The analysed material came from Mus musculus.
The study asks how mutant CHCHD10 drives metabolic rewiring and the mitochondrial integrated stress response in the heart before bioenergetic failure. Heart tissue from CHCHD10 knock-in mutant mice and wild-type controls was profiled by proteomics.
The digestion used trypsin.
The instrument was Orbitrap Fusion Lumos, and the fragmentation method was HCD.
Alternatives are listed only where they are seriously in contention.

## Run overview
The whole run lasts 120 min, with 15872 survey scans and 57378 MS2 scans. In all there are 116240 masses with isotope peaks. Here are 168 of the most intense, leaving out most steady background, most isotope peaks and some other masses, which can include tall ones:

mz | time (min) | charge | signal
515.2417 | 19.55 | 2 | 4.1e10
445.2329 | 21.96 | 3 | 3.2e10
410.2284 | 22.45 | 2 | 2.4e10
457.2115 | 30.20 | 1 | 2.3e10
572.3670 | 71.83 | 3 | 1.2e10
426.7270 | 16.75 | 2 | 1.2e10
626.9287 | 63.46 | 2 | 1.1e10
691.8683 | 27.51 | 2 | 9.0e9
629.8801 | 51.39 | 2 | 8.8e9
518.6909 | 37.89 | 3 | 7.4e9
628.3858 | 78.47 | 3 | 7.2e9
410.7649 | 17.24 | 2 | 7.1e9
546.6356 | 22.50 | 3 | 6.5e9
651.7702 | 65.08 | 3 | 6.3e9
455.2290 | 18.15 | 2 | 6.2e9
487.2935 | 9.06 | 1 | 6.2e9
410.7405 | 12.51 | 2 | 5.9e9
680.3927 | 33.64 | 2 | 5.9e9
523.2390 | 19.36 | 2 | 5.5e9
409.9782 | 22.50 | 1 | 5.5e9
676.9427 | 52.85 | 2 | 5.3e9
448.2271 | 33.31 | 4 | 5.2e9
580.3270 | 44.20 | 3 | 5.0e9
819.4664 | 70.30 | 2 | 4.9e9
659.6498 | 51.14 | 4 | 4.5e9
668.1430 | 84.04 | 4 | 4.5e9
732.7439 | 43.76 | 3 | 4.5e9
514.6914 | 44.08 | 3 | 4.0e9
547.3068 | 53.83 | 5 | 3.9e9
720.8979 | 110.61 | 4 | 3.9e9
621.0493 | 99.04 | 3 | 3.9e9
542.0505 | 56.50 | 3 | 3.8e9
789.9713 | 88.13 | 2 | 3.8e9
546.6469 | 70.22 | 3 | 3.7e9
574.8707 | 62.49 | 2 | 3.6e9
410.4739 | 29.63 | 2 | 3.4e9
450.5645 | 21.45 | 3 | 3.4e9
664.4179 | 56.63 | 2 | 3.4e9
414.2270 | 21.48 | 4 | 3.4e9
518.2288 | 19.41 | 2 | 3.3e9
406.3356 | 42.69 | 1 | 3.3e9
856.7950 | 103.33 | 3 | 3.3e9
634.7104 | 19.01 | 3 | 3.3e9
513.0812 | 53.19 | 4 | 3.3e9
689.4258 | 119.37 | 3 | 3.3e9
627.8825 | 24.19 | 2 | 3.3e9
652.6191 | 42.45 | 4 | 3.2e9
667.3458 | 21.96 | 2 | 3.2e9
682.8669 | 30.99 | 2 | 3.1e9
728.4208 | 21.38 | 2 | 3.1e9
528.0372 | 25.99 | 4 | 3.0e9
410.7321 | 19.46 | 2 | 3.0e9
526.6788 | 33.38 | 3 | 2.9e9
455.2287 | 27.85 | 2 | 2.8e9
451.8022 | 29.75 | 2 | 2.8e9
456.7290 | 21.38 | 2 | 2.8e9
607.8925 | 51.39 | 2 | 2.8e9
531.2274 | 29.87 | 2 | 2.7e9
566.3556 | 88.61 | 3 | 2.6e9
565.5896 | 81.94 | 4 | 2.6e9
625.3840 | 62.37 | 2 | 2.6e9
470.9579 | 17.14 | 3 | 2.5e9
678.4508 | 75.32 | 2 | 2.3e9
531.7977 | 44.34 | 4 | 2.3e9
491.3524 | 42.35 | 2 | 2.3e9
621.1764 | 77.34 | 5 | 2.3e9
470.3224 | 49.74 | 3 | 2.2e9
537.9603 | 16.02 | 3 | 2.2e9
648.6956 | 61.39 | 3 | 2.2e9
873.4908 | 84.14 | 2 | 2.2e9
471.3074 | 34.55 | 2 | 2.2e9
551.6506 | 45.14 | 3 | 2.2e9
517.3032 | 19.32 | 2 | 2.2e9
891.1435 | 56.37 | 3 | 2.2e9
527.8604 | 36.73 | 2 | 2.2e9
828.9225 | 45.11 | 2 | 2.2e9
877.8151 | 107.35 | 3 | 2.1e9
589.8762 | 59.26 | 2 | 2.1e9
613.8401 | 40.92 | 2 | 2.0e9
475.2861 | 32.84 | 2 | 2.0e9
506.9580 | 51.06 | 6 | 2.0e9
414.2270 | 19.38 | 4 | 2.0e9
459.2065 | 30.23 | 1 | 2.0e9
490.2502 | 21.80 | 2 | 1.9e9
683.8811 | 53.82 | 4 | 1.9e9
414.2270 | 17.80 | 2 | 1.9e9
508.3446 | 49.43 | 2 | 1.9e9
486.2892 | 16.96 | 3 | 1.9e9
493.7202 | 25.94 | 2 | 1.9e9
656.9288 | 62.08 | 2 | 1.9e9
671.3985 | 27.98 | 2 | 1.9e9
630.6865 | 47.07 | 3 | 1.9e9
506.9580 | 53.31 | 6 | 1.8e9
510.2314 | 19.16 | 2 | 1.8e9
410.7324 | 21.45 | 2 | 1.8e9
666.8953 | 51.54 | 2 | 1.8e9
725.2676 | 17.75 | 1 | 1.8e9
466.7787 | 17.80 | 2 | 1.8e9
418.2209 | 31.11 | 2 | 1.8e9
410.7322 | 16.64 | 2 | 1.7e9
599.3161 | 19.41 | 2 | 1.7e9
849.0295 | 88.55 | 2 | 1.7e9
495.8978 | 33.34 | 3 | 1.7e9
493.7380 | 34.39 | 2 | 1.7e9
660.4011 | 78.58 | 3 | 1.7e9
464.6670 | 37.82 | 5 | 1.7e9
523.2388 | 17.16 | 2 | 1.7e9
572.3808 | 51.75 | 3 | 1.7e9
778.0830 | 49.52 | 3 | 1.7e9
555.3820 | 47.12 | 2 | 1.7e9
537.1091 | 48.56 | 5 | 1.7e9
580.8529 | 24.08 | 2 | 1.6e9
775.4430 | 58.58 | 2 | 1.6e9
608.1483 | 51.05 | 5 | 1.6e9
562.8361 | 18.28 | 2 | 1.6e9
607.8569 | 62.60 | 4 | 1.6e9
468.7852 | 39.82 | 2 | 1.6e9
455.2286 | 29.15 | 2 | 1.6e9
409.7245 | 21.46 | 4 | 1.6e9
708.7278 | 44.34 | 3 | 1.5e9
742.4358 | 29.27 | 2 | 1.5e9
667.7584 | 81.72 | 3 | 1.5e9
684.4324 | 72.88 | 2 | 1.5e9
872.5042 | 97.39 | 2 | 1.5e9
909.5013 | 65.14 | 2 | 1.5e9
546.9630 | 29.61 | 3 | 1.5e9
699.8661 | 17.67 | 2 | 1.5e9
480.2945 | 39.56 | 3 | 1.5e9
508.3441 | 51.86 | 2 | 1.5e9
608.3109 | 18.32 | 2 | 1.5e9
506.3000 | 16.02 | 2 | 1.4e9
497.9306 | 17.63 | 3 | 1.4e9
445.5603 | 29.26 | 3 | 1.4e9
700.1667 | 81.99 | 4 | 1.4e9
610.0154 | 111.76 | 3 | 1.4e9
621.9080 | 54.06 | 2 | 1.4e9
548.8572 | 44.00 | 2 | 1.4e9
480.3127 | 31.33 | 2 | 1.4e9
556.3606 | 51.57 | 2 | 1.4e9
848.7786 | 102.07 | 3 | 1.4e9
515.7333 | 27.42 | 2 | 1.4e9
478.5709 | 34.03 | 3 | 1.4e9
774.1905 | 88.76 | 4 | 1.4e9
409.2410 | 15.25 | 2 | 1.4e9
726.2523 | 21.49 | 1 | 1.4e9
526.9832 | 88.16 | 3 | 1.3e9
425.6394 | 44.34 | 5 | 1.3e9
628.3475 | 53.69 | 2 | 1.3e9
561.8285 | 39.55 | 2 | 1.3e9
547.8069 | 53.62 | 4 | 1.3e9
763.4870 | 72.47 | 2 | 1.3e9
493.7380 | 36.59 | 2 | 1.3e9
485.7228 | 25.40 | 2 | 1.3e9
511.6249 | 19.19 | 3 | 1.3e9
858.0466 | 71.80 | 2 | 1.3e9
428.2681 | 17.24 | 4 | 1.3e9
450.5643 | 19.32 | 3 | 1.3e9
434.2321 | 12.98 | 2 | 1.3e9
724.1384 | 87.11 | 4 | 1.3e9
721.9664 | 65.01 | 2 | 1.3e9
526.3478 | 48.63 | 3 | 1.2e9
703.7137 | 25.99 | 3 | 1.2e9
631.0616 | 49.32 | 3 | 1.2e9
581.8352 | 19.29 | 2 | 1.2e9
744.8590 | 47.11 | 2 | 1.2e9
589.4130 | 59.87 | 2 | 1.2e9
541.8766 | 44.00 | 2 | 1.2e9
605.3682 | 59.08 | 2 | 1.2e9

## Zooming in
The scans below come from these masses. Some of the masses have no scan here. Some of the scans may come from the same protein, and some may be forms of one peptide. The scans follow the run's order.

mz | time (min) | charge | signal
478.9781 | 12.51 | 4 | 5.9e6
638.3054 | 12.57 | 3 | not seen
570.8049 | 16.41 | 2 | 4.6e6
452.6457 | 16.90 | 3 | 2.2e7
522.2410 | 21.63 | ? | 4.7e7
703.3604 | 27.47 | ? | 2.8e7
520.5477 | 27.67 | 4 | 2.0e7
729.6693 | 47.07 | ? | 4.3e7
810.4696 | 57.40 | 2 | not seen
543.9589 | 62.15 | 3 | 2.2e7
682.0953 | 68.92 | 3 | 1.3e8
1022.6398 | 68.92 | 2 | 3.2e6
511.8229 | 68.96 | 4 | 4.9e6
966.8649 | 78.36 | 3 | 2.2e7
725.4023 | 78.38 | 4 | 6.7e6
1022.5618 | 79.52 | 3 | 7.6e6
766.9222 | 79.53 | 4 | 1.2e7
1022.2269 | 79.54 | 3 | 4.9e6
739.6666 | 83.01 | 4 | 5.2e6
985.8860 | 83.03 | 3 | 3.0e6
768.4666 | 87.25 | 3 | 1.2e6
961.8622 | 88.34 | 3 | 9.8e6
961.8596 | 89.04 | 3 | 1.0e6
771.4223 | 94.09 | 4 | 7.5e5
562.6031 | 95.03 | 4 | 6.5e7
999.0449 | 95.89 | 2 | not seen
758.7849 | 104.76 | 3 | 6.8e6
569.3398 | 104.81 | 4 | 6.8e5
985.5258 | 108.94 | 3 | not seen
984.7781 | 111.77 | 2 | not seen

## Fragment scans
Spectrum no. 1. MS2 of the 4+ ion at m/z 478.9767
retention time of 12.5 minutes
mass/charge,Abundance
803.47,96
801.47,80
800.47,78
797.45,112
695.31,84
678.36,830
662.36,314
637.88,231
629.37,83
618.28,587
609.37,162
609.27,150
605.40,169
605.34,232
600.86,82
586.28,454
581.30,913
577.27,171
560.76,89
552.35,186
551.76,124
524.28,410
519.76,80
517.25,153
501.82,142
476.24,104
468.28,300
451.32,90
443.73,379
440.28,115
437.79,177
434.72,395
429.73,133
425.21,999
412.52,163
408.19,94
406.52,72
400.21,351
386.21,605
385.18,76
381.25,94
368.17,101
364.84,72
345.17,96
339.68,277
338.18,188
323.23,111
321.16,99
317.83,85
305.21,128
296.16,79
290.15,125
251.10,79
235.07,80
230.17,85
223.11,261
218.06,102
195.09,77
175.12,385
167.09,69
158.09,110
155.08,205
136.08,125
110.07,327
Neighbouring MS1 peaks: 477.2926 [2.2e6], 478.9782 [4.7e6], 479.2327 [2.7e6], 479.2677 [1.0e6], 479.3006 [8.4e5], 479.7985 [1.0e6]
Interpreted peaks: {"175.12": "y1 +R", "338.18": "y2 +Y", "425.21": "y3 +S", "524.28": "y4 +V", "581.30": "y5 +G", "678.36": "y6 +P", "339.68": "y6²⁺", "468.28": "b1 +[TMTpro]-Y", "605.34": "b2 +H", "662.36": "b3 +G", "400.21": "b4²⁺ +H", "443.73": "b5²⁺ +S", "296.16": "b5³⁺", "517.25": "b6²⁺ +M[Oxidation]", "345.17": "b6³⁺", "560.76": "b7²⁺ +S", "618.28": "b8²⁺ +D", "412.52": "b8³⁺", "695.31": "b10²⁺ +PG", "158.09": "y1-NH3", "321.16": "y2-NH3", "408.19": "y3-NH3", "434.72": "b5-H2O²⁺", "551.76": "b7-H2O²⁺", "609.27": "b8-H2O²⁺", "440.28": "a1", "155.08": "int PG", "167.09": "int HG-CO", "195.09": "int HG", "223.11": "int SY-CO", "235.07": "int SM[Oxidation]", "251.10": "int SY", "110.07": "imm(H)", "136.08": "imm(Y)", "305.21": "whole tag"}
Ranked matches: {"[TMTpro]-YHGHSM[Oxidation]SDPGVSYR": 0.90}

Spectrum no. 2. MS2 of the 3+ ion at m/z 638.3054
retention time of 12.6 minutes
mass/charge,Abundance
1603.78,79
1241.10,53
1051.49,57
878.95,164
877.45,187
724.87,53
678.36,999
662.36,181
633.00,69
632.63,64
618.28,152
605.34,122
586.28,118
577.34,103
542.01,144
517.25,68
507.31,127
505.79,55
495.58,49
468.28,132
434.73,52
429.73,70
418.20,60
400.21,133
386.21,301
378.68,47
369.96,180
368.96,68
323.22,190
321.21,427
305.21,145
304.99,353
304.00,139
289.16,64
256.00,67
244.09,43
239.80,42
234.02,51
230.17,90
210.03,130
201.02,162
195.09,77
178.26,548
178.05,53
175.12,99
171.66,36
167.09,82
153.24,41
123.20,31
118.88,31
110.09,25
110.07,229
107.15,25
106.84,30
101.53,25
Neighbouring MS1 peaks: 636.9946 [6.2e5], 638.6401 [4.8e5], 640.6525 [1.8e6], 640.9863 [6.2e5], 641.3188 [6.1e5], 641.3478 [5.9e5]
Same neutral mass as scan 1, at another charge and at about the same time. Recurring here: scan 1's b1, b2, b3, b4²⁺, b6²⁺, b8²⁺, y1 and y6.
Interpreted peaks: {"175.12": "y1 +R", "678.36": "y6", "468.28": "b1 +[TMTpro]-Y", "605.34": "b2 +H", "662.36": "b3 +G", "400.21": "b4²⁺ +H", "517.25": "b6²⁺ +SM[Oxidation]", "618.28": "b8²⁺ +SD", "434.73": "b5-H2O²⁺", "577.34": "a2", "110.07": "imm(H)", "305.21": "whole tag"}
Ranked matches: {"[TMTpro]-YHGHSM[Oxidation]SDPGVSYR": 0.99}

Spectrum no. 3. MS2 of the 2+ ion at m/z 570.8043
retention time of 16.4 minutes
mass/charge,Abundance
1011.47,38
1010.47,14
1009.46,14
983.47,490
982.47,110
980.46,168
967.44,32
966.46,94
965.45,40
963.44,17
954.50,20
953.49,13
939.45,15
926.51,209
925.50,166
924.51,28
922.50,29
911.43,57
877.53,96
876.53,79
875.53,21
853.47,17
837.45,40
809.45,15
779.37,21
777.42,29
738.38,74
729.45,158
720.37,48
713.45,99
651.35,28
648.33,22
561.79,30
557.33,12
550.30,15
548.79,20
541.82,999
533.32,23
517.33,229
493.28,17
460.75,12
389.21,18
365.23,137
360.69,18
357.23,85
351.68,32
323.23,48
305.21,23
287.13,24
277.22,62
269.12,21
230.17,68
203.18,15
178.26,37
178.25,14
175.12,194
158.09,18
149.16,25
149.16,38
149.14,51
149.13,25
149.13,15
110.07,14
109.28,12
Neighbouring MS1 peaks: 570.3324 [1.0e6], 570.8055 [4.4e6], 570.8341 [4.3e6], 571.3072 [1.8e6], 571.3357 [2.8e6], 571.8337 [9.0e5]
Interpreted peaks: {"175.12": "y1 +R", "648.33": "y6", "779.37": "y7 +M", "493.28": "b2 +[TMTpro]-GM", "550.30": "b3 +G", "651.35": "b4 +T", "738.38": "b5 +S", "837.45": "b6 +V", "158.09": "y1-NH3", "287.13": "y2-NH3", "720.37": "b5-H2O", "809.45": "a6", "561.79": "parent-H2O²⁺", "305.21": "whole tag"}
Ranked matches: {"[TMTpro]-GMGTSVER": 0.90}

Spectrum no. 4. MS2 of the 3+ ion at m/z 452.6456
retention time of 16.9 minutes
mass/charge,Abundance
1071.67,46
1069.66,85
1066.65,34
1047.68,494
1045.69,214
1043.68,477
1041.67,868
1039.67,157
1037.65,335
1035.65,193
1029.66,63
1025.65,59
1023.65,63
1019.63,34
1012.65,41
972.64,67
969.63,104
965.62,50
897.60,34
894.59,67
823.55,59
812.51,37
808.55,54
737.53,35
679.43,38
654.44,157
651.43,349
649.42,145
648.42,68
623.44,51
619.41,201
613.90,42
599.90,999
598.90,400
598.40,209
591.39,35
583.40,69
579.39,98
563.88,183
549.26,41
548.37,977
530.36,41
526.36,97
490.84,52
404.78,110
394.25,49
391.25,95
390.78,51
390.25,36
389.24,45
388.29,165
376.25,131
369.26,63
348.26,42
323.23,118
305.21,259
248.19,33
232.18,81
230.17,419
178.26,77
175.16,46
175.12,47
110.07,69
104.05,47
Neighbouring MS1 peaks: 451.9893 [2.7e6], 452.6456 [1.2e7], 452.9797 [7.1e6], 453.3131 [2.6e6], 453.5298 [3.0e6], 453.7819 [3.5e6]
Interpreted peaks: none
Ranked matches: not identified

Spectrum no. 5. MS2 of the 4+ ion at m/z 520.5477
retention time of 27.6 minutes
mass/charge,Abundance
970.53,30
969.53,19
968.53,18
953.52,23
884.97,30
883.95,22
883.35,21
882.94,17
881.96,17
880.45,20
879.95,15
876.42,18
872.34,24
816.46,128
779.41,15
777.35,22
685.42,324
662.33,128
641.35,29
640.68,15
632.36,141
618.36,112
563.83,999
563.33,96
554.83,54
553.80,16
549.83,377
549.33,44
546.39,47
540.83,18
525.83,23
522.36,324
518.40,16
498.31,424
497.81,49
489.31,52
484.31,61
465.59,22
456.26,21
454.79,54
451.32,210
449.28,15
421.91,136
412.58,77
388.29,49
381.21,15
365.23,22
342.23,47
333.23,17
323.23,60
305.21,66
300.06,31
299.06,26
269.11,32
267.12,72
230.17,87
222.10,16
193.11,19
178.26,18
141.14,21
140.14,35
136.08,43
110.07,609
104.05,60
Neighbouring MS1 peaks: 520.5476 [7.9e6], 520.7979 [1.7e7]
Interpreted peaks: {"451.32": "y1 +K[TMTpro]", "522.36": "y2 +A", "685.42": "y3 +Y", "816.46": "y4 +M", "953.52": "y5 +H", "454.79": "b4²⁺", "498.31": "b5²⁺ +S", "563.83": "b6²⁺ +M", "632.36": "b7²⁺ +H", "421.91": "b7³⁺", "465.59": "b8³⁺ +M", "779.41": "b9²⁺ +Y", "489.31": "b5-H2O²⁺", "554.83": "b6-H2O²⁺", "269.11": "int MH", "104.05": "imm(M)", "110.07": "imm(H)", "136.08": "imm(Y)", "305.21": "whole tag"}
Ranked matches: {"[TMTpro]-GK[TMTpro]GGSMHMYAK[TMTpro]": 0.99}

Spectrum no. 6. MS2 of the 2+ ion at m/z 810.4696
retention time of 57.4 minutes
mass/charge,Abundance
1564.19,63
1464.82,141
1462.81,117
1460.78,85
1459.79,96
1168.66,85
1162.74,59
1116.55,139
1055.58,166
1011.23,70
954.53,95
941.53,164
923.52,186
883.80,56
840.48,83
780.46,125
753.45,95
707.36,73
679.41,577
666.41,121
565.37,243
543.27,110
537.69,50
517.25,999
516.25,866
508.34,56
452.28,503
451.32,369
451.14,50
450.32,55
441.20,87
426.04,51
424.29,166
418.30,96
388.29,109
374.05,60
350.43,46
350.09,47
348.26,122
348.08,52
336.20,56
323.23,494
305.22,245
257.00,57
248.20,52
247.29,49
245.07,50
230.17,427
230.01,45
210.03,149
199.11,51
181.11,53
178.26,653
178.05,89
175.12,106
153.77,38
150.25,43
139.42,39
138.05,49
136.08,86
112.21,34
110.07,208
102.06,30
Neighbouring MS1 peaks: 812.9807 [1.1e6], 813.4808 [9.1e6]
Interpreted peaks: {"451.32": "y1 +K[TMTpro]", "679.41": "y3 +PM", "780.46": "y4 +T", "954.53": "y6 +SS", "1055.58": "y7 +T", "1168.66": "y8 +I", "452.28": "b1 +[TMTpro]-F", "565.37": "b2 +I", "666.41": "b3 +T", "753.45": "b4 +S", "840.48": "b5 +S", "941.53": "b6 +T", "923.52": "b6-H2O", "424.29": "a1", "305.22": "whole tag"}
Ranked matches: {"[TMTpro]-FITSSTPMK[TMTpro]": 0.99}

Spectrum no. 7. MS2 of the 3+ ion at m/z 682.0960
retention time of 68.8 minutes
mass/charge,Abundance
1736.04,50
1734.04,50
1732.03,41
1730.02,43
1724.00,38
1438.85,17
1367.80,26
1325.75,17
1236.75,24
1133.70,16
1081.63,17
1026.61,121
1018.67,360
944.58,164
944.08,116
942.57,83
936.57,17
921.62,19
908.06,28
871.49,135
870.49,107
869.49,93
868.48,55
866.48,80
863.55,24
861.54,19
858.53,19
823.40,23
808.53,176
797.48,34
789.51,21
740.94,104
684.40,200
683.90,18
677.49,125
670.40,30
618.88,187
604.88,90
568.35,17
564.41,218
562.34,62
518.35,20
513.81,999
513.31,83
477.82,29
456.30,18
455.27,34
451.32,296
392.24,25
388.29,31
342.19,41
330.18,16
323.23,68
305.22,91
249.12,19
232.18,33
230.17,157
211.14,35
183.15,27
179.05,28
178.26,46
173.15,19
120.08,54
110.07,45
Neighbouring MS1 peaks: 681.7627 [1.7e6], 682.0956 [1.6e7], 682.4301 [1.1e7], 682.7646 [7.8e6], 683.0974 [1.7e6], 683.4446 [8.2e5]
Interpreted peaks: {"451.32": "y1 +K[TMTpro]", "564.41": "y2 +L", "677.49": "y3 +L", "808.53": "y4 +M", "921.62": "y5 +I", "1018.67": "y6 +P", "1133.70": "y7 +D", "392.24": "b1 +[TMTpro]-S", "456.30": "b3²⁺ +K[TMTpro]S", "1026.61": "b4 +D", "513.81": "b4²⁺", "562.34": "b5²⁺ +P", "1236.75": "b6 +I", "618.88": "b6²⁺", "1367.80": "b7 +M", "684.40": "b7²⁺", "740.94": "b8²⁺ +L", "797.48": "b9²⁺ +L", "183.15": "int PI-CO", "211.14": "int PI", "342.19": "int PIM", "455.27": "int PIML", "568.35": "int PIMLL", "305.22": "whole tag"}
Ranked matches: {"[TMTpro]-SK[TMTpro]SDPIMLLK[TMTpro]": 0.99}

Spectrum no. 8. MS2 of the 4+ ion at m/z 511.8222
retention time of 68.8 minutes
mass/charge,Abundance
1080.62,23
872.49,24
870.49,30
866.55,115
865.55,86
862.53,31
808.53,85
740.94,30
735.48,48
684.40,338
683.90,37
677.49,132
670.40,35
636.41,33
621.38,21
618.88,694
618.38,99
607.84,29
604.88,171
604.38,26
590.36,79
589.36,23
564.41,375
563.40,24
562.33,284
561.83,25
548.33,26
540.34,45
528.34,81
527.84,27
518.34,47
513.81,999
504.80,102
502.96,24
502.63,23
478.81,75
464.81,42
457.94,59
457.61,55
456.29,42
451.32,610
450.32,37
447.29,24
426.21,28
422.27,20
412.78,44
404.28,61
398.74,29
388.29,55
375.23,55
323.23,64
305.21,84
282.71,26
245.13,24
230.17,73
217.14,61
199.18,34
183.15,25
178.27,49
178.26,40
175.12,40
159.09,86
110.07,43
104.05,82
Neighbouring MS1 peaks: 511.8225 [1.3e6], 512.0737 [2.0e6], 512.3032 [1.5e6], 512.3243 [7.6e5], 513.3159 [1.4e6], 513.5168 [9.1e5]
Same neutral mass as scan 7, at another charge and at about the same time. Recurring here: scan 7's b5²⁺, b6²⁺, b7²⁺, b8²⁺, y1, y2, y3 and y4.
Interpreted peaks: {"451.32": "y1 +K[TMTpro]", "564.41": "y2 +L", "282.71": "y2²⁺", "677.49": "y3 +L", "808.53": "y4 +M", "412.78": "b2²⁺ +[TMTpro]-SK[TMTpro]", "456.29": "b3²⁺ +S", "513.81": "b4²⁺ +D", "562.33": "b5²⁺ +P", "618.88": "b6²⁺ +I", "684.40": "b7²⁺ +M", "740.94": "b8²⁺ +L", "447.29": "b3-H2O²⁺", "504.80": "b4-H2O²⁺", "217.14": "int IM-CO", "245.13": "int IM", "104.05": "imm(M)", "305.21": "whole tag"}
Ranked matches: {"[TMTpro]-SK[TMTpro]SDPIMLLK[TMTpro]": 0.99}

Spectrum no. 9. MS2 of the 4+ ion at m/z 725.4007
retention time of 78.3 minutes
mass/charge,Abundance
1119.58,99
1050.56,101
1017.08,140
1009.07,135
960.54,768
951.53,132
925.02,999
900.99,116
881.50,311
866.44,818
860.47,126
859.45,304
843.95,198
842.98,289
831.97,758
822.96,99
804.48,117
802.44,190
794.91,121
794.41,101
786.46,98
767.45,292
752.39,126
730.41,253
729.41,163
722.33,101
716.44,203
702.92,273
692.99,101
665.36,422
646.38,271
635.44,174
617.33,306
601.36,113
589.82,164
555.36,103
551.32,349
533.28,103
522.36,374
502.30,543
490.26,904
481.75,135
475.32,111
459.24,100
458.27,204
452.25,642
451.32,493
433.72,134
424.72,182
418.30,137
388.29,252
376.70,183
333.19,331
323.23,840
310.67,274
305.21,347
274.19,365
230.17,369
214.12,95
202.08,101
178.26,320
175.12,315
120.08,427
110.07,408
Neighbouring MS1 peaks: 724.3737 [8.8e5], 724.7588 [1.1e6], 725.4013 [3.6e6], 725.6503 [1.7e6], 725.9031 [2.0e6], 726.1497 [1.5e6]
Interpreted peaks: {"175.12": "y1 +R", "274.19": "y2 +V", "502.30": "y4 +VE", "617.33": "y5 +D", "730.41": "y6 +I", "859.45": "y7 +E", "646.38": "y8²⁺ +K[TMTpro]", "702.92": "y9²⁺ +L", "767.45": "y10²⁺ +E", "831.97": "y11²⁺ +E", "881.50": "y12²⁺ +V", "925.02": "y13²⁺ +S", "960.54": "y14²⁺ +A", "1017.08": "y15²⁺ +L", "452.25": "b1 +[TMTpro]-M[Oxidation]", "551.32": "b2 +V", "665.36": "b3 +N", "752.39": "b4 +S", "866.44": "b5 +N", "1050.56": "b7 +LA", "822.96": "y11-H2O²⁺", "951.53": "y14-H2O²⁺", "601.36": "b3-CH4SO", "802.44": "b5-CH4SO", "1119.58": "b8-H2O", "202.08": "int NS", "214.12": "int VN", "804.48": "int EELK[TMTpro]", "305.21": "whole tag"}
Ranked matches: {"[TMTpro]-M[Oxidation]VNSNLASVEELK[TMTpro]EIDVEVR": 0.99}

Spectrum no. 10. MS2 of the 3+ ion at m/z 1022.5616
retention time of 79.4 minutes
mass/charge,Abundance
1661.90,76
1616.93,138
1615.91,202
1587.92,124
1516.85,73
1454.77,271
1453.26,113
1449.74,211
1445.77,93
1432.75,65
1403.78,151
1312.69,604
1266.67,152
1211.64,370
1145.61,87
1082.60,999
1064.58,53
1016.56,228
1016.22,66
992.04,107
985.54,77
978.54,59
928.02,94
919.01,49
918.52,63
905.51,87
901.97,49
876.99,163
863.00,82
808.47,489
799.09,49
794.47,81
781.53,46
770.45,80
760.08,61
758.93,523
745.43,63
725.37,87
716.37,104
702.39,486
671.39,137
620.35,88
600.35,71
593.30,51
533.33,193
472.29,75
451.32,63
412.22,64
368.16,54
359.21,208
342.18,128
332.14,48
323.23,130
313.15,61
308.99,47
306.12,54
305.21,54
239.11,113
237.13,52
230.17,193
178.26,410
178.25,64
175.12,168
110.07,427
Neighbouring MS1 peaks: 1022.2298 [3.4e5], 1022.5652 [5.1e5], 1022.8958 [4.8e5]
Interpreted peaks: {"175.12": "y1 +R", "359.21": "y3 +PS", "472.29": "y4 +L", "600.35": "y5 +Q", "671.39": "y6 +A", "770.45": "y7 +V", "985.54": "y9 +TN", "1082.60": "y10 +P", "1211.64": "y11 +E", "1312.69": "y12 +T", "1449.74": "y13 +H", "725.37": "y13²⁺", "1661.90": "y15 +LV", "1145.61": "y20²⁺", "1266.67": "y22²⁺ +LE", "533.33": "b2 +[TMTpro]-LD", "1403.78": "b9", "702.39": "b9²⁺", "1516.85": "b10 +L", "758.93": "b10²⁺", "1615.91": "b11 +V", "808.47": "b11²⁺", "876.99": "b12²⁺ +H", "992.04": "b14²⁺ +TE", "1445.77": "b23²⁺", "342.18": "y3-NH3", "1064.58": "y10-H2O", "716.37": "y13-H2O²⁺", "918.52": "b13-H2O²⁺", "919.01": "b13-NH3²⁺", "1587.92": "a11", "1016.22": "parent-H2O³⁺", "1016.56": "parent-NH3³⁺", "237.13": "int VH", "239.11": "int HT", "313.15": "int PTN", "368.16": "int HTE", "412.22": "int PTNV", "110.07": "imm(H)", "305.21": "whole tag"}
Ranked matches: {"[TMTpro]-LDLERETIELVHTEPTNVAQLPSR picked at isotope +1": 0.99}

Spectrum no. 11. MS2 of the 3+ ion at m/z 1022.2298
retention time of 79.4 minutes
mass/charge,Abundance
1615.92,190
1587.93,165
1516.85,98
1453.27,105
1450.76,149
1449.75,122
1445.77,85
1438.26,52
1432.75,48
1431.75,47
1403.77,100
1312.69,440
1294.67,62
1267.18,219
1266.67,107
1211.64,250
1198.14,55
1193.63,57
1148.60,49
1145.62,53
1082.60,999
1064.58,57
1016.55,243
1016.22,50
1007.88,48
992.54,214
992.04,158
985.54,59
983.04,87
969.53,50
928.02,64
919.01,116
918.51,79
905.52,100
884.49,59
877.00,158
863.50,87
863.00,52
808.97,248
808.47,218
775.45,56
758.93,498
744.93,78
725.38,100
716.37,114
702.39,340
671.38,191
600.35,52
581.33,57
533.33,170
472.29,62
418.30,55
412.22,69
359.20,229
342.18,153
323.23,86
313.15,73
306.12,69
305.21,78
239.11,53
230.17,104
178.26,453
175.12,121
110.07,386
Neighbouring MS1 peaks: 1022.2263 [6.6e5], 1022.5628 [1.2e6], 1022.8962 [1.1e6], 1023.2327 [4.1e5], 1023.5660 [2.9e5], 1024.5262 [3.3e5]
Interpreted peaks: {"175.12": "y1 +R", "359.20": "y3 +PS", "472.29": "y4 +L", "600.35": "y5 +Q", "671.38": "y6 +A", "884.49": "y8 +NV", "985.54": "y9 +T", "1082.60": "y10 +P", "1211.64": "y11 +E", "1312.69": "y12 +T", "1449.75": "y13 +H", "725.38": "y13²⁺", "1145.62": "y20²⁺", "1266.67": "y22²⁺ +LE", "418.30": "b1 +[TMTpro]-L", "533.33": "b2 +D", "775.45": "b4 +LE", "581.33": "b7²⁺ +RET", "1403.77": "b9 +IE", "702.39": "b9²⁺", "1516.85": "b10 +L", "758.93": "b10²⁺", "1615.92": "b11 +V", "808.47": "b11²⁺", "877.00": "b12²⁺ +H", "992.04": "b14²⁺ +TE", "1445.77": "b23²⁺", "342.18": "y3-NH3", "1064.58": "y10-H2O", "1193.63": "y11-H2O", "1294.67": "y12-H2O", "716.37": "y13-H2O²⁺", "918.51": "b13-H2O²⁺", "919.01": "b13-NH3²⁺", "983.04": "b14-H2O²⁺", "1587.93": "a11", "1016.22": "parent-H2O³⁺", "1016.55": "parent-NH3³⁺", "239.11": "int HT", "313.15": "int PTN", "412.22": "int PTNV", "110.07": "imm(H)", "305.21": "whole tag", "808.97": "b11²⁺ 13C", "992.54": "b14²⁺ 13C", "1267.18": "y22²⁺ 13C", "1450.76": "y13 13C"}
Ranked matches: {"[TMTpro]-LDLERETIELVHTEPTNVAQLPSR": 0.99}

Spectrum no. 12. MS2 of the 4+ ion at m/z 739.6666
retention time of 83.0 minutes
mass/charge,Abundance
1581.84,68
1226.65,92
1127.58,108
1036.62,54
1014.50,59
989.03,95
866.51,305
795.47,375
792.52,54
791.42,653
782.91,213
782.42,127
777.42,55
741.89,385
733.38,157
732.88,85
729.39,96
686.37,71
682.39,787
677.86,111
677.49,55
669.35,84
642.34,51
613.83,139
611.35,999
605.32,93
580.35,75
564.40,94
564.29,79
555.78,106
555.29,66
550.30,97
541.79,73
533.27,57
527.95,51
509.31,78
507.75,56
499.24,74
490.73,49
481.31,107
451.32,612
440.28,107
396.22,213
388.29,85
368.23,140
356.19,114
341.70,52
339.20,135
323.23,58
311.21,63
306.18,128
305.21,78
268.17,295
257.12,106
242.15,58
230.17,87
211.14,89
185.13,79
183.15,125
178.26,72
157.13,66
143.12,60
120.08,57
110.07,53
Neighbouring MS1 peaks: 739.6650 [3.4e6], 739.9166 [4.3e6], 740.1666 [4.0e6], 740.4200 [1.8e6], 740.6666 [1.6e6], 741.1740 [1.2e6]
Interpreted peaks: {"451.32": "y1 +K[TMTpro]", "611.35": "y2 +C[Carbamidomethyl]", "306.18": "y2²⁺", "682.39": "y3 +A", "341.70": "y3²⁺", "795.47": "y4 +L", "866.51": "y5 +A", "1036.62": "y7 +GI", "729.39": "b3 +[TMTpro]-NFY", "1014.50": "b7", "1127.58": "b8 +I", "1226.65": "b9 +V", "1581.84": "b13", "157.13": "int IA-CO", "183.15": "int PL-CO", "185.13": "int IA", "211.14": "int PL", "242.15": "int LGA", "257.12": "int GAQ", "268.17": "int PLG", "339.20": "int PLGA", "356.19": "int VGAQ", "396.22": "int AQVP", "509.31": "int PLGAGI", "120.08": "imm(F)", "305.21": "whole tag"}
Ranked matches: {"[TMTpro]-NFYGGNGIVGAQVPLGAGIALAC[Carbamidomethyl]K[TMTpro]": 0.90}

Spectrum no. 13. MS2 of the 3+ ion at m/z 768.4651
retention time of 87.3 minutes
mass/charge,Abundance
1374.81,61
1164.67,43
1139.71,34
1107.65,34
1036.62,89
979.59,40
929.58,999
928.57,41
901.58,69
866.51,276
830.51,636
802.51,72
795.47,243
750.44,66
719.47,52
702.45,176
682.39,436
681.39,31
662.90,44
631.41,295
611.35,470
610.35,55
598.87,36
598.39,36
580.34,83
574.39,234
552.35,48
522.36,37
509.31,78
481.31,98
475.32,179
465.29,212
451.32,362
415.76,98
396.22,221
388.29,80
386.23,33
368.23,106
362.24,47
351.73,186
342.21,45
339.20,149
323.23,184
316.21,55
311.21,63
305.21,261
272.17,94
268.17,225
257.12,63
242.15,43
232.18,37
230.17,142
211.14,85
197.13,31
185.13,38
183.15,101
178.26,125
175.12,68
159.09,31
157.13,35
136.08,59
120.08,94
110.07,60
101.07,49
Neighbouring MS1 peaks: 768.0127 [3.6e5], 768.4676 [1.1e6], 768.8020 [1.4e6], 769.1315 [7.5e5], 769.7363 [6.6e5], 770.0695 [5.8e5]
Relative to scan 12, the neutral mass is about 652.26 Da lighter. Recurring here: that scan's y1, y2, y3, y4, y5 and y7. Moved by the same mass: scan 12's b7 to 362.24 (b1 here), b8 to 475.32 (b2 here), b9 to 574.39 (b3 here), b13 to 929.58 (b7 here).
Interpreted peaks: {"451.32": "y1 +K[TMTpro]", "611.35": "y2 +C[Carbamidomethyl]", "682.39": "y3 +A", "795.47": "y4 +L", "866.51": "y5 +A", "979.59": "y6 +I", "1036.62": "y7 +G", "1107.65": "y8 +A", "1164.67": "y9 +G", "1374.81": "y11 +PL", "362.24": "b1 +[TMTpro]-G", "475.32": "b2 +I", "574.39": "b3 +V", "631.41": "b4 +G", "702.45": "b5 +A", "830.51": "b6 +Q", "929.58": "b7 +V", "1139.71": "b9 +PL", "802.51": "a6", "901.58": "a7", "157.13": "int IA-CO", "183.15": "int PL-CO", "185.13": "int IA", "197.13": "int VP", "211.14": "int PL", "242.15": "int LGA", "257.12": "int GAQ", "268.17": "int PLG", "339.20": "int PLGA", "396.22": "int AQVP", "509.31": "int PLGAGI", "101.07": "imm(Q)", "305.21": "whole tag"}
Ranked matches: {"[TMTpro]-GIVGAQVPLGAGIALAC[Carbamidomethyl]K[TMTpro]": 0.99}

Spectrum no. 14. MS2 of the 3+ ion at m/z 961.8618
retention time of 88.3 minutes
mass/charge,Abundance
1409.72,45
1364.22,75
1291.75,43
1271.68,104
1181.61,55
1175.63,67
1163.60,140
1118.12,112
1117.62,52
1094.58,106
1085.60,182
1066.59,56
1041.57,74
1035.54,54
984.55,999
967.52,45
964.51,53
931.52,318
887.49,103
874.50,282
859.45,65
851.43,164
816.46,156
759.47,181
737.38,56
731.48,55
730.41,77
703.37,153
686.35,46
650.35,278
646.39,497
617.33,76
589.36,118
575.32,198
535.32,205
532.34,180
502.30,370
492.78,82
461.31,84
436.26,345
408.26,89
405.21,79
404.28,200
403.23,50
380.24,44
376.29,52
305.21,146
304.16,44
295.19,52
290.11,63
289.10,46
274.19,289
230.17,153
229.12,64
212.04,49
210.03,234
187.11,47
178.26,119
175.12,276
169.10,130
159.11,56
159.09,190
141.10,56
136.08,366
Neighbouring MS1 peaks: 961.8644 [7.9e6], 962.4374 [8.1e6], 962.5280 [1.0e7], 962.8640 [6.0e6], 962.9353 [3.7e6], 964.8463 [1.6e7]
Compared with scan 9, the neutral mass is about 15.01 Da lighter. Recurring here: scan 9's y1, y2, y4, y5, y6, y7 and y8²⁺. Shifted by that mass: that scan's b3 to 650.35, b4 to 737.38, b5 to 851.43, b7 to 1035.54.
Interpreted peaks: {"175.12": "y1 +R", "274.19": "y2 +V", "403.23": "y3 +E", "502.30": "y4 +V", "617.33": "y5 +D", "730.41": "y6 +I", "859.45": "y7 +E", "1291.75": "y8 +K[TMTpro]", "646.39": "y8²⁺", "1117.62": "y17²⁺", "436.26": "b1 +[TMTpro]-M", "535.32": "b2 +V", "650.35": "b3 +N[Deamidated]", "737.38": "b4 +S", "851.43": "b5 +N", "964.51": "b6 +L", "1035.54": "b7 +A", "408.26": "a1", "305.21": "whole tag", "1118.12": "y17²⁺ 13C"}
Ranked matches: {"[TMTpro]-MVN[Deamidated]SNLASVEELK[TMTpro]EIDVEVR": 0.99}

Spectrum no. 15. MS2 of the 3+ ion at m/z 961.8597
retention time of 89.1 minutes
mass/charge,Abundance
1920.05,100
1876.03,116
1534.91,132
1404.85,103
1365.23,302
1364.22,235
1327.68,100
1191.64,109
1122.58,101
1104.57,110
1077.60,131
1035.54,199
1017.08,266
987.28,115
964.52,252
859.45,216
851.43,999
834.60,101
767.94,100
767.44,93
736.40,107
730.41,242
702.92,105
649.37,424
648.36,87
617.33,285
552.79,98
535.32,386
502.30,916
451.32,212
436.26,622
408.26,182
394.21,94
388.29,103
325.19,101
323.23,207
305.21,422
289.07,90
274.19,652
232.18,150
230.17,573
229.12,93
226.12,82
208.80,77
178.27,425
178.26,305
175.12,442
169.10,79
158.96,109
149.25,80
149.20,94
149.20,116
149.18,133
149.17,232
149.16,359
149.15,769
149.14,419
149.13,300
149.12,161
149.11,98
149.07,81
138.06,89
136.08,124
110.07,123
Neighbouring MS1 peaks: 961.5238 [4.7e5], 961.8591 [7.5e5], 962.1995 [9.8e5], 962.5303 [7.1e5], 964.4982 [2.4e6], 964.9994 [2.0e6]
The same precursor as scan 14. A modification may sit on another residue here, which would move the fragments between the two sites. Shared peaks include that scan's b6, b7, y1, y2, y4, y5, y6 and y7.
Interpreted peaks: {"175.12": "y1 +R", "274.19": "y2 +V", "502.30": "y4 +VE", "617.33": "y5 +D", "730.41": "y6 +I", "859.45": "y7 +E", "1404.85": "y9 +LK[TMTpro]", "702.92": "y9²⁺", "767.44": "y10²⁺ +E", "1017.08": "y15²⁺", "436.26": "b1 +[TMTpro]-M", "535.32": "b2 +V", "649.37": "b3 +N", "736.40": "b4 +S", "851.43": "b5 +N[Deamidated]", "964.52": "b6 +L", "1035.54": "b7 +A", "1122.58": "b8 +S", "1191.64": "b16²⁺", "1104.57": "b8-H2O", "408.26": "a1", "229.12": "int N[Deamidated]L", "305.21": "whole tag", "767.94": "y10²⁺ 13C"}
Ranked matches: {"[TMTpro]-MVNSN[Deamidated]LASVEELK[TMTpro]EIDVEVR": 0.99}

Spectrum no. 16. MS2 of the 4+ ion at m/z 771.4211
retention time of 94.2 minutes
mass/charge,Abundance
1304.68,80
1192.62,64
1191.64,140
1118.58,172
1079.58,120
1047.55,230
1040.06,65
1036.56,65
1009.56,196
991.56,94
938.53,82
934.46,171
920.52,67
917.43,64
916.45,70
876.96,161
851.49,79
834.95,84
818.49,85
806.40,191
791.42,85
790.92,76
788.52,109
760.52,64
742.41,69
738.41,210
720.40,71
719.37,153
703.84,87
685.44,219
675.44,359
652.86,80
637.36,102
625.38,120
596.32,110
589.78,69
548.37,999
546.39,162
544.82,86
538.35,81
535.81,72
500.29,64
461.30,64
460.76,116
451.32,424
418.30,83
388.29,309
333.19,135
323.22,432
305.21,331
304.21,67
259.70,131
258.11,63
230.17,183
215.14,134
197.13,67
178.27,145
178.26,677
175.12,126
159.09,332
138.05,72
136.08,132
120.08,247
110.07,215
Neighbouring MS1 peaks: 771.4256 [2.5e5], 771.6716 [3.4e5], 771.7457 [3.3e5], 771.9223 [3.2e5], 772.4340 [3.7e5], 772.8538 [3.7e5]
Interpreted peaks: {"451.32": "y1 +K[TMTpro]", "548.37": "y2 +P", "685.44": "y3 +H", "1191.64": "y7", "596.32": "y7²⁺", "652.86": "y8²⁺ +L", "790.92": "y10²⁺ +EF", "876.96": "y12²⁺ +TA", "546.39": "b2 +K[TMTpro]I", "675.44": "b3 +E", "788.52": "b4 +I", "544.82": "b8²⁺", "500.29": "b7-H2O²⁺", "535.81": "b8-H2O²⁺", "760.52": "a4", "258.11": "int GAE", "110.07": "imm(H)", "120.08": "imm(F)", "136.08": "imm(Y)", "305.21": "whole tag", "791.42": "y10²⁺ 13C"}
Ranked matches: {"K[TMTpro]IEIGDGAELTAEFLYDEVHPK[TMTpro]": 0.98}

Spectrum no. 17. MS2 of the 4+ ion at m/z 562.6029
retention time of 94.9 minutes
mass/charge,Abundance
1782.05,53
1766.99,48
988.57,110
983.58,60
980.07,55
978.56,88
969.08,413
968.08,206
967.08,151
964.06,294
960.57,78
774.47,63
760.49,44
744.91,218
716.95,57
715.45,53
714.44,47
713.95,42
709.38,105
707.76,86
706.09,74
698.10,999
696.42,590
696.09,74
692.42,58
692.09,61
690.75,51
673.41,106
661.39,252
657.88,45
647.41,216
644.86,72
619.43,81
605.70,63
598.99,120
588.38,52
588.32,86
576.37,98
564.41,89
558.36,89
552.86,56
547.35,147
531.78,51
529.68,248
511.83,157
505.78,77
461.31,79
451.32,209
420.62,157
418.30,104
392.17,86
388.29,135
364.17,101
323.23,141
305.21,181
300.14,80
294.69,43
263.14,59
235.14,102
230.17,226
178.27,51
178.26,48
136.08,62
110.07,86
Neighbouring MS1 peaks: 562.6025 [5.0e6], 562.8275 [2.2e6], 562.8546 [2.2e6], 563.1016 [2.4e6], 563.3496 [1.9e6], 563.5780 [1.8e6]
Interpreted peaks: none
Ranked matches: no confident match

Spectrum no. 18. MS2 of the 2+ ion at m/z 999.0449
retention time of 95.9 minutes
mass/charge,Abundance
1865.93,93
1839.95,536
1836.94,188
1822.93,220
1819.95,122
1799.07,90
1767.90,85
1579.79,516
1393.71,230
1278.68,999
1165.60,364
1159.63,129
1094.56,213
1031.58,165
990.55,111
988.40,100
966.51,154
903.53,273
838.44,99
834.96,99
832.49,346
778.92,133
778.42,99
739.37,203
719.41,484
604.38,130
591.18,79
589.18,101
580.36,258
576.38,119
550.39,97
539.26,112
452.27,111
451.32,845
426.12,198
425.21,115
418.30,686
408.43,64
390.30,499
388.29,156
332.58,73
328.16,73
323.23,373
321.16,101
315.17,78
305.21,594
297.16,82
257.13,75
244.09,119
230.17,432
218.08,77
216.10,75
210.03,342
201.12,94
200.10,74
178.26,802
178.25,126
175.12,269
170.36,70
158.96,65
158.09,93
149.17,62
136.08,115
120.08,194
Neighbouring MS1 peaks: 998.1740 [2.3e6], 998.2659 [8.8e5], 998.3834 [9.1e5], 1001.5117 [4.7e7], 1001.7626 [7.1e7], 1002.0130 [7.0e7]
Interpreted peaks: {"175.12": "y1 +R", "425.21": "y3 +SY", "539.26": "y4 +N", "739.37": "y6 +SL", "838.44": "y7 +V", "966.51": "y8 +Q", "1094.56": "y9 +Q", "1165.60": "y10 +A", "1278.68": "y11 +L", "1393.71": "y12 +D", "1579.79": "y13 +W", "418.30": "b1 +[TMTpro]-I", "604.38": "b2 +W", "719.41": "b3 +D", "832.49": "b4 +L", "903.53": "b5 +A", "1031.58": "b6 +Q", "1159.63": "b7 +Q", "158.09": "y1-NH3", "321.16": "y2-NH3", "390.30": "a1", "576.38": "a2", "200.10": "int AQ", "201.12": "int SL", "257.13": "int QQ", "297.16": "int QVS-H2O", "315.17": "int QVS", "328.16": "int AQQ", "136.08": "imm(Y)", "305.21": "whole tag"}
Ranked matches: {"[TMTpro]-IWDLAQQVSLNSYR": 0.99}

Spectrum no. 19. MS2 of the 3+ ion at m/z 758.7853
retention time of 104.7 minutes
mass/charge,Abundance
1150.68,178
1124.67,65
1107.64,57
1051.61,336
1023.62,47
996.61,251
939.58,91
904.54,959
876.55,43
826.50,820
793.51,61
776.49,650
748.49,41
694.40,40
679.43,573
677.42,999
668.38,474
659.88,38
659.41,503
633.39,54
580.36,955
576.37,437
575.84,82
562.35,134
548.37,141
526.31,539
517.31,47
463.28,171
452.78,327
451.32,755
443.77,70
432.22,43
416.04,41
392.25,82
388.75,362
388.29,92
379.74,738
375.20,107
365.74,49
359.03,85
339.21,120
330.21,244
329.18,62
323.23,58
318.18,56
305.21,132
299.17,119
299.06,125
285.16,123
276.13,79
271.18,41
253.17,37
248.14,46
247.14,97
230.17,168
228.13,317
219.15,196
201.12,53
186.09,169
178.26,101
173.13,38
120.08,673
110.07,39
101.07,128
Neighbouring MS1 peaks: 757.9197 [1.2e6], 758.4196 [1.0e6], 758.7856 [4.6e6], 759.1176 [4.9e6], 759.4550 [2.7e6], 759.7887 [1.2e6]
Interpreted peaks: {"451.32": "y1 +K[TMTpro]", "580.36": "y2 +E", "679.43": "y3 +V", "826.50": "y4 +F", "939.58": "y5 +I", "996.61": "y6 +G", "1124.67": "y7 +Q", "392.25": "b1 +[TMTpro]-S", "463.28": "b2 +A", "576.37": "b3 +L", "677.42": "b4 +T", "776.49": "b5 +V", "904.54": "b6 +Q", "1051.61": "b7 +F", "1150.68": "b8 +V", "562.35": "y2-H2O", "1107.64": "y7-NH3", "659.41": "b4-H2O", "548.37": "a3", "748.49": "a5", "876.55": "a6", "1023.62": "a7", "173.13": "int TV-CO", "186.09": "int QG", "201.12": "int TV", "219.15": "int FV-CO", "228.13": "int VQ", "247.14": "int FV", "248.14": "int QF-CO", "276.13": "int QF", "285.16": "int VQG", "299.17": "int QGI", "318.18": "int GIF", "329.18": "int TVQ", "375.20": "int VQF", "432.22": "int FVQG", "101.07": "imm(Q)", "120.08": "imm(F)", "305.21": "whole tag"}
Ranked matches: {"[TMTpro]-SALTVQFVQGIFVEK[TMTpro]": 0.99}

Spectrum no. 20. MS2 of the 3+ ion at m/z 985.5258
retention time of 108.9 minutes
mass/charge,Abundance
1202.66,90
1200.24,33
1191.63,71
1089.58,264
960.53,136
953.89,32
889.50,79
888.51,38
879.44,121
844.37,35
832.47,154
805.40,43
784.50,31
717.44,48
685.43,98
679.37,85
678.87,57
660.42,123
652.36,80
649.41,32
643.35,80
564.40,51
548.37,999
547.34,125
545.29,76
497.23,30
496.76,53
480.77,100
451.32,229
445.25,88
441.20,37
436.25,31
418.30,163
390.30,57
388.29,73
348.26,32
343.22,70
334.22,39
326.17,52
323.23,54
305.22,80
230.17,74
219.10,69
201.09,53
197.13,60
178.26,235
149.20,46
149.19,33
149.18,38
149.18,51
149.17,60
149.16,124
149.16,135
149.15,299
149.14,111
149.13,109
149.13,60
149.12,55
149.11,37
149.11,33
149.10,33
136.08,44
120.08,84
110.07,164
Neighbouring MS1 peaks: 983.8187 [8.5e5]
Compared with scan 16, this peptide measures about 128.10 Da lighter. Shared peaks include that scan's y1, y2, y3 and y7. Shifted by that mass: that scan's b2 to 418.30 (b1 here), b3 to 547.34 (b2 here), b4 to 660.42 (b3 here).
Interpreted peaks: {"451.32": "y1 +K[TMTpro]", "548.37": "y2 +P", "685.43": "y3 +H", "343.22": "y3²⁺", "784.50": "y4 +V", "1191.63": "y7 +YDE", "418.30": "b1 +[TMTpro]-I", "547.34": "b2 +E", "660.42": "b3 +I", "717.44": "b4 +G", "832.47": "b5 +D", "889.50": "b6 +G", "960.53": "b7 +A", "1089.58": "b8 +E", "1202.66": "b9 +L", "390.30": "a1", "201.09": "int AE", "110.07": "imm(H)", "120.08": "imm(F)", "136.08": "imm(Y)", "305.22": "whole tag"}
Ranked matches: {"[TMTpro]-IEIGDGAELTAEFLYDEVHPK[TMTpro]": 0.99}

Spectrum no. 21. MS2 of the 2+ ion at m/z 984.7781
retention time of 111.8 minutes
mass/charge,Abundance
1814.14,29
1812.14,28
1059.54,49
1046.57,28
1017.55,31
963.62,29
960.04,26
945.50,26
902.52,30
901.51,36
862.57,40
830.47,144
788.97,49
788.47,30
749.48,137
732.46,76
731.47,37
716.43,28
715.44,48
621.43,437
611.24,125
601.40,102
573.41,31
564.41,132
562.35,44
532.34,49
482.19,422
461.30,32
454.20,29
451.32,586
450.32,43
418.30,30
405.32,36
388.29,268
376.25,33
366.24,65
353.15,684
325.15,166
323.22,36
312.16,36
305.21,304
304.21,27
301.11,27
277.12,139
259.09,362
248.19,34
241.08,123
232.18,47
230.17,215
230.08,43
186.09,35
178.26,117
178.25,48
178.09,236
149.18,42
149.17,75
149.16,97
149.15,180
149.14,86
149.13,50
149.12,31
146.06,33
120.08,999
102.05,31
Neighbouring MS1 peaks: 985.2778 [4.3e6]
Interpreted peaks: none
Ranked matches: unknown

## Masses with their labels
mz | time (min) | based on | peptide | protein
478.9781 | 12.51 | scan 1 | [TMTpro]-YHGHSM[Oxidation]SDPGVSYR | Pdha1
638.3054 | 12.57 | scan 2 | [TMTpro]-YHGHSM[Oxidation]SDPGVSYR | Pdha1
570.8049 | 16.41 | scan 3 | [TMTpro]-GMGTSVER | Pdha1
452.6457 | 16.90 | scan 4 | not assigned | -
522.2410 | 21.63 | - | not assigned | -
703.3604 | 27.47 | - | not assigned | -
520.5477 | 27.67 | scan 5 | [TMTpro]-GK[TMTpro]GGSMHMYAK[TMTpro] | Pdha1
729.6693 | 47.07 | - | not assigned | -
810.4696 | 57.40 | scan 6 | [TMTpro]-FITSSTPMK[TMTpro] | Foxred1
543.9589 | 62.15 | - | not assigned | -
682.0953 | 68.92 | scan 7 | [TMTpro]-SK[TMTpro]SDPIMLLK[TMTpro] | Pdha1
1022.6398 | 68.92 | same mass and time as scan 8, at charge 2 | [TMTpro]-SK[TMTpro]SDPIMLLK[TMTpro] | Pdha1
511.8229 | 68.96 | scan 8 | [TMTpro]-SK[TMTpro]SDPIMLLK[TMTpro] | Pdha1
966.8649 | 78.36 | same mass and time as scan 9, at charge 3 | [TMTpro]-M[Oxidation]VNSNLASVEELK[TMTpro]EIDVEVR | Pdha1
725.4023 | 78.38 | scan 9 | [TMTpro]-M[Oxidation]VNSNLASVEELK[TMTpro]EIDVEVR | Pdha1
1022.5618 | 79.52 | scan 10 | [TMTpro]-LDLERETIELVHTEPTNVAQLPSR picked at isotope +1 | Twf2
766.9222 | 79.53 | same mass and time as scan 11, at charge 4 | [TMTpro]-LDLERETIELVHTEPTNVAQLPSR | Twf2
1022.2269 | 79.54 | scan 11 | [TMTpro]-LDLERETIELVHTEPTNVAQLPSR | Twf2
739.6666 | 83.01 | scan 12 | [TMTpro]-NFYGGNGIVGAQVPLGAGIALAC[Carbamidomethyl]K[TMTpro] | Pdha1
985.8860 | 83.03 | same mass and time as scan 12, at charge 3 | [TMTpro]-NFYGGNGIVGAQVPLGAGIALAC[Carbamidomethyl]K[TMTpro] | Pdha1
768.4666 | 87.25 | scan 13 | [TMTpro]-GIVGAQVPLGAGIALAC[Carbamidomethyl]K[TMTpro] | Pdha1
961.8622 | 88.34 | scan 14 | [TMTpro]-MVN[Deamidated]SNLASVEELK[TMTpro]EIDVEVR | Pdha1
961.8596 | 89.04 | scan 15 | [TMTpro]-MVNSN[Deamidated]LASVEELK[TMTpro]EIDVEVR | Pdha1
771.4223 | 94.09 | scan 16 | K[TMTpro]IEIGDGAELTAEFLYDEVHPK[TMTpro] | Twf2
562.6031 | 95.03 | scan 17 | not assigned | -
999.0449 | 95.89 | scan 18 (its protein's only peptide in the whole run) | [TMTpro]-IWDLAQQVSLNSYR | Wdr77 (rests on one peptide)
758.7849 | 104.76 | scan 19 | [TMTpro]-SALTVQFVQGIFVEK[TMTpro] | Rap1b (or a close relative)
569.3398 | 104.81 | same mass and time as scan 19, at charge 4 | [TMTpro]-SALTVQFVQGIFVEK[TMTpro] | Rap1b (or a close relative)
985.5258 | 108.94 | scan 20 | [TMTpro]-IEIGDGAELTAEFLYDEVHPK[TMTpro] | Twf2
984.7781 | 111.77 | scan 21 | not assigned | -

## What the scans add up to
- Scans 1, 2, 3, 5, 7, 8, 9, 12, 13, 14 and 15: 7 peptides of Pyruvate dehydrogenase E1 component subunit alpha, somatic form, mitochondrial (Pdha1, P35486). These scans cover residues 148-182, 228-235, 289-302, 312-321 and 324-343 of its 390 residues.
- Scans 10, 11, 16 and 20: 3 peptides of Twinfilin-2 (Twf2, Q9Z0P5). These scans cover residues 205-228 and 294-315 of its 349 residues.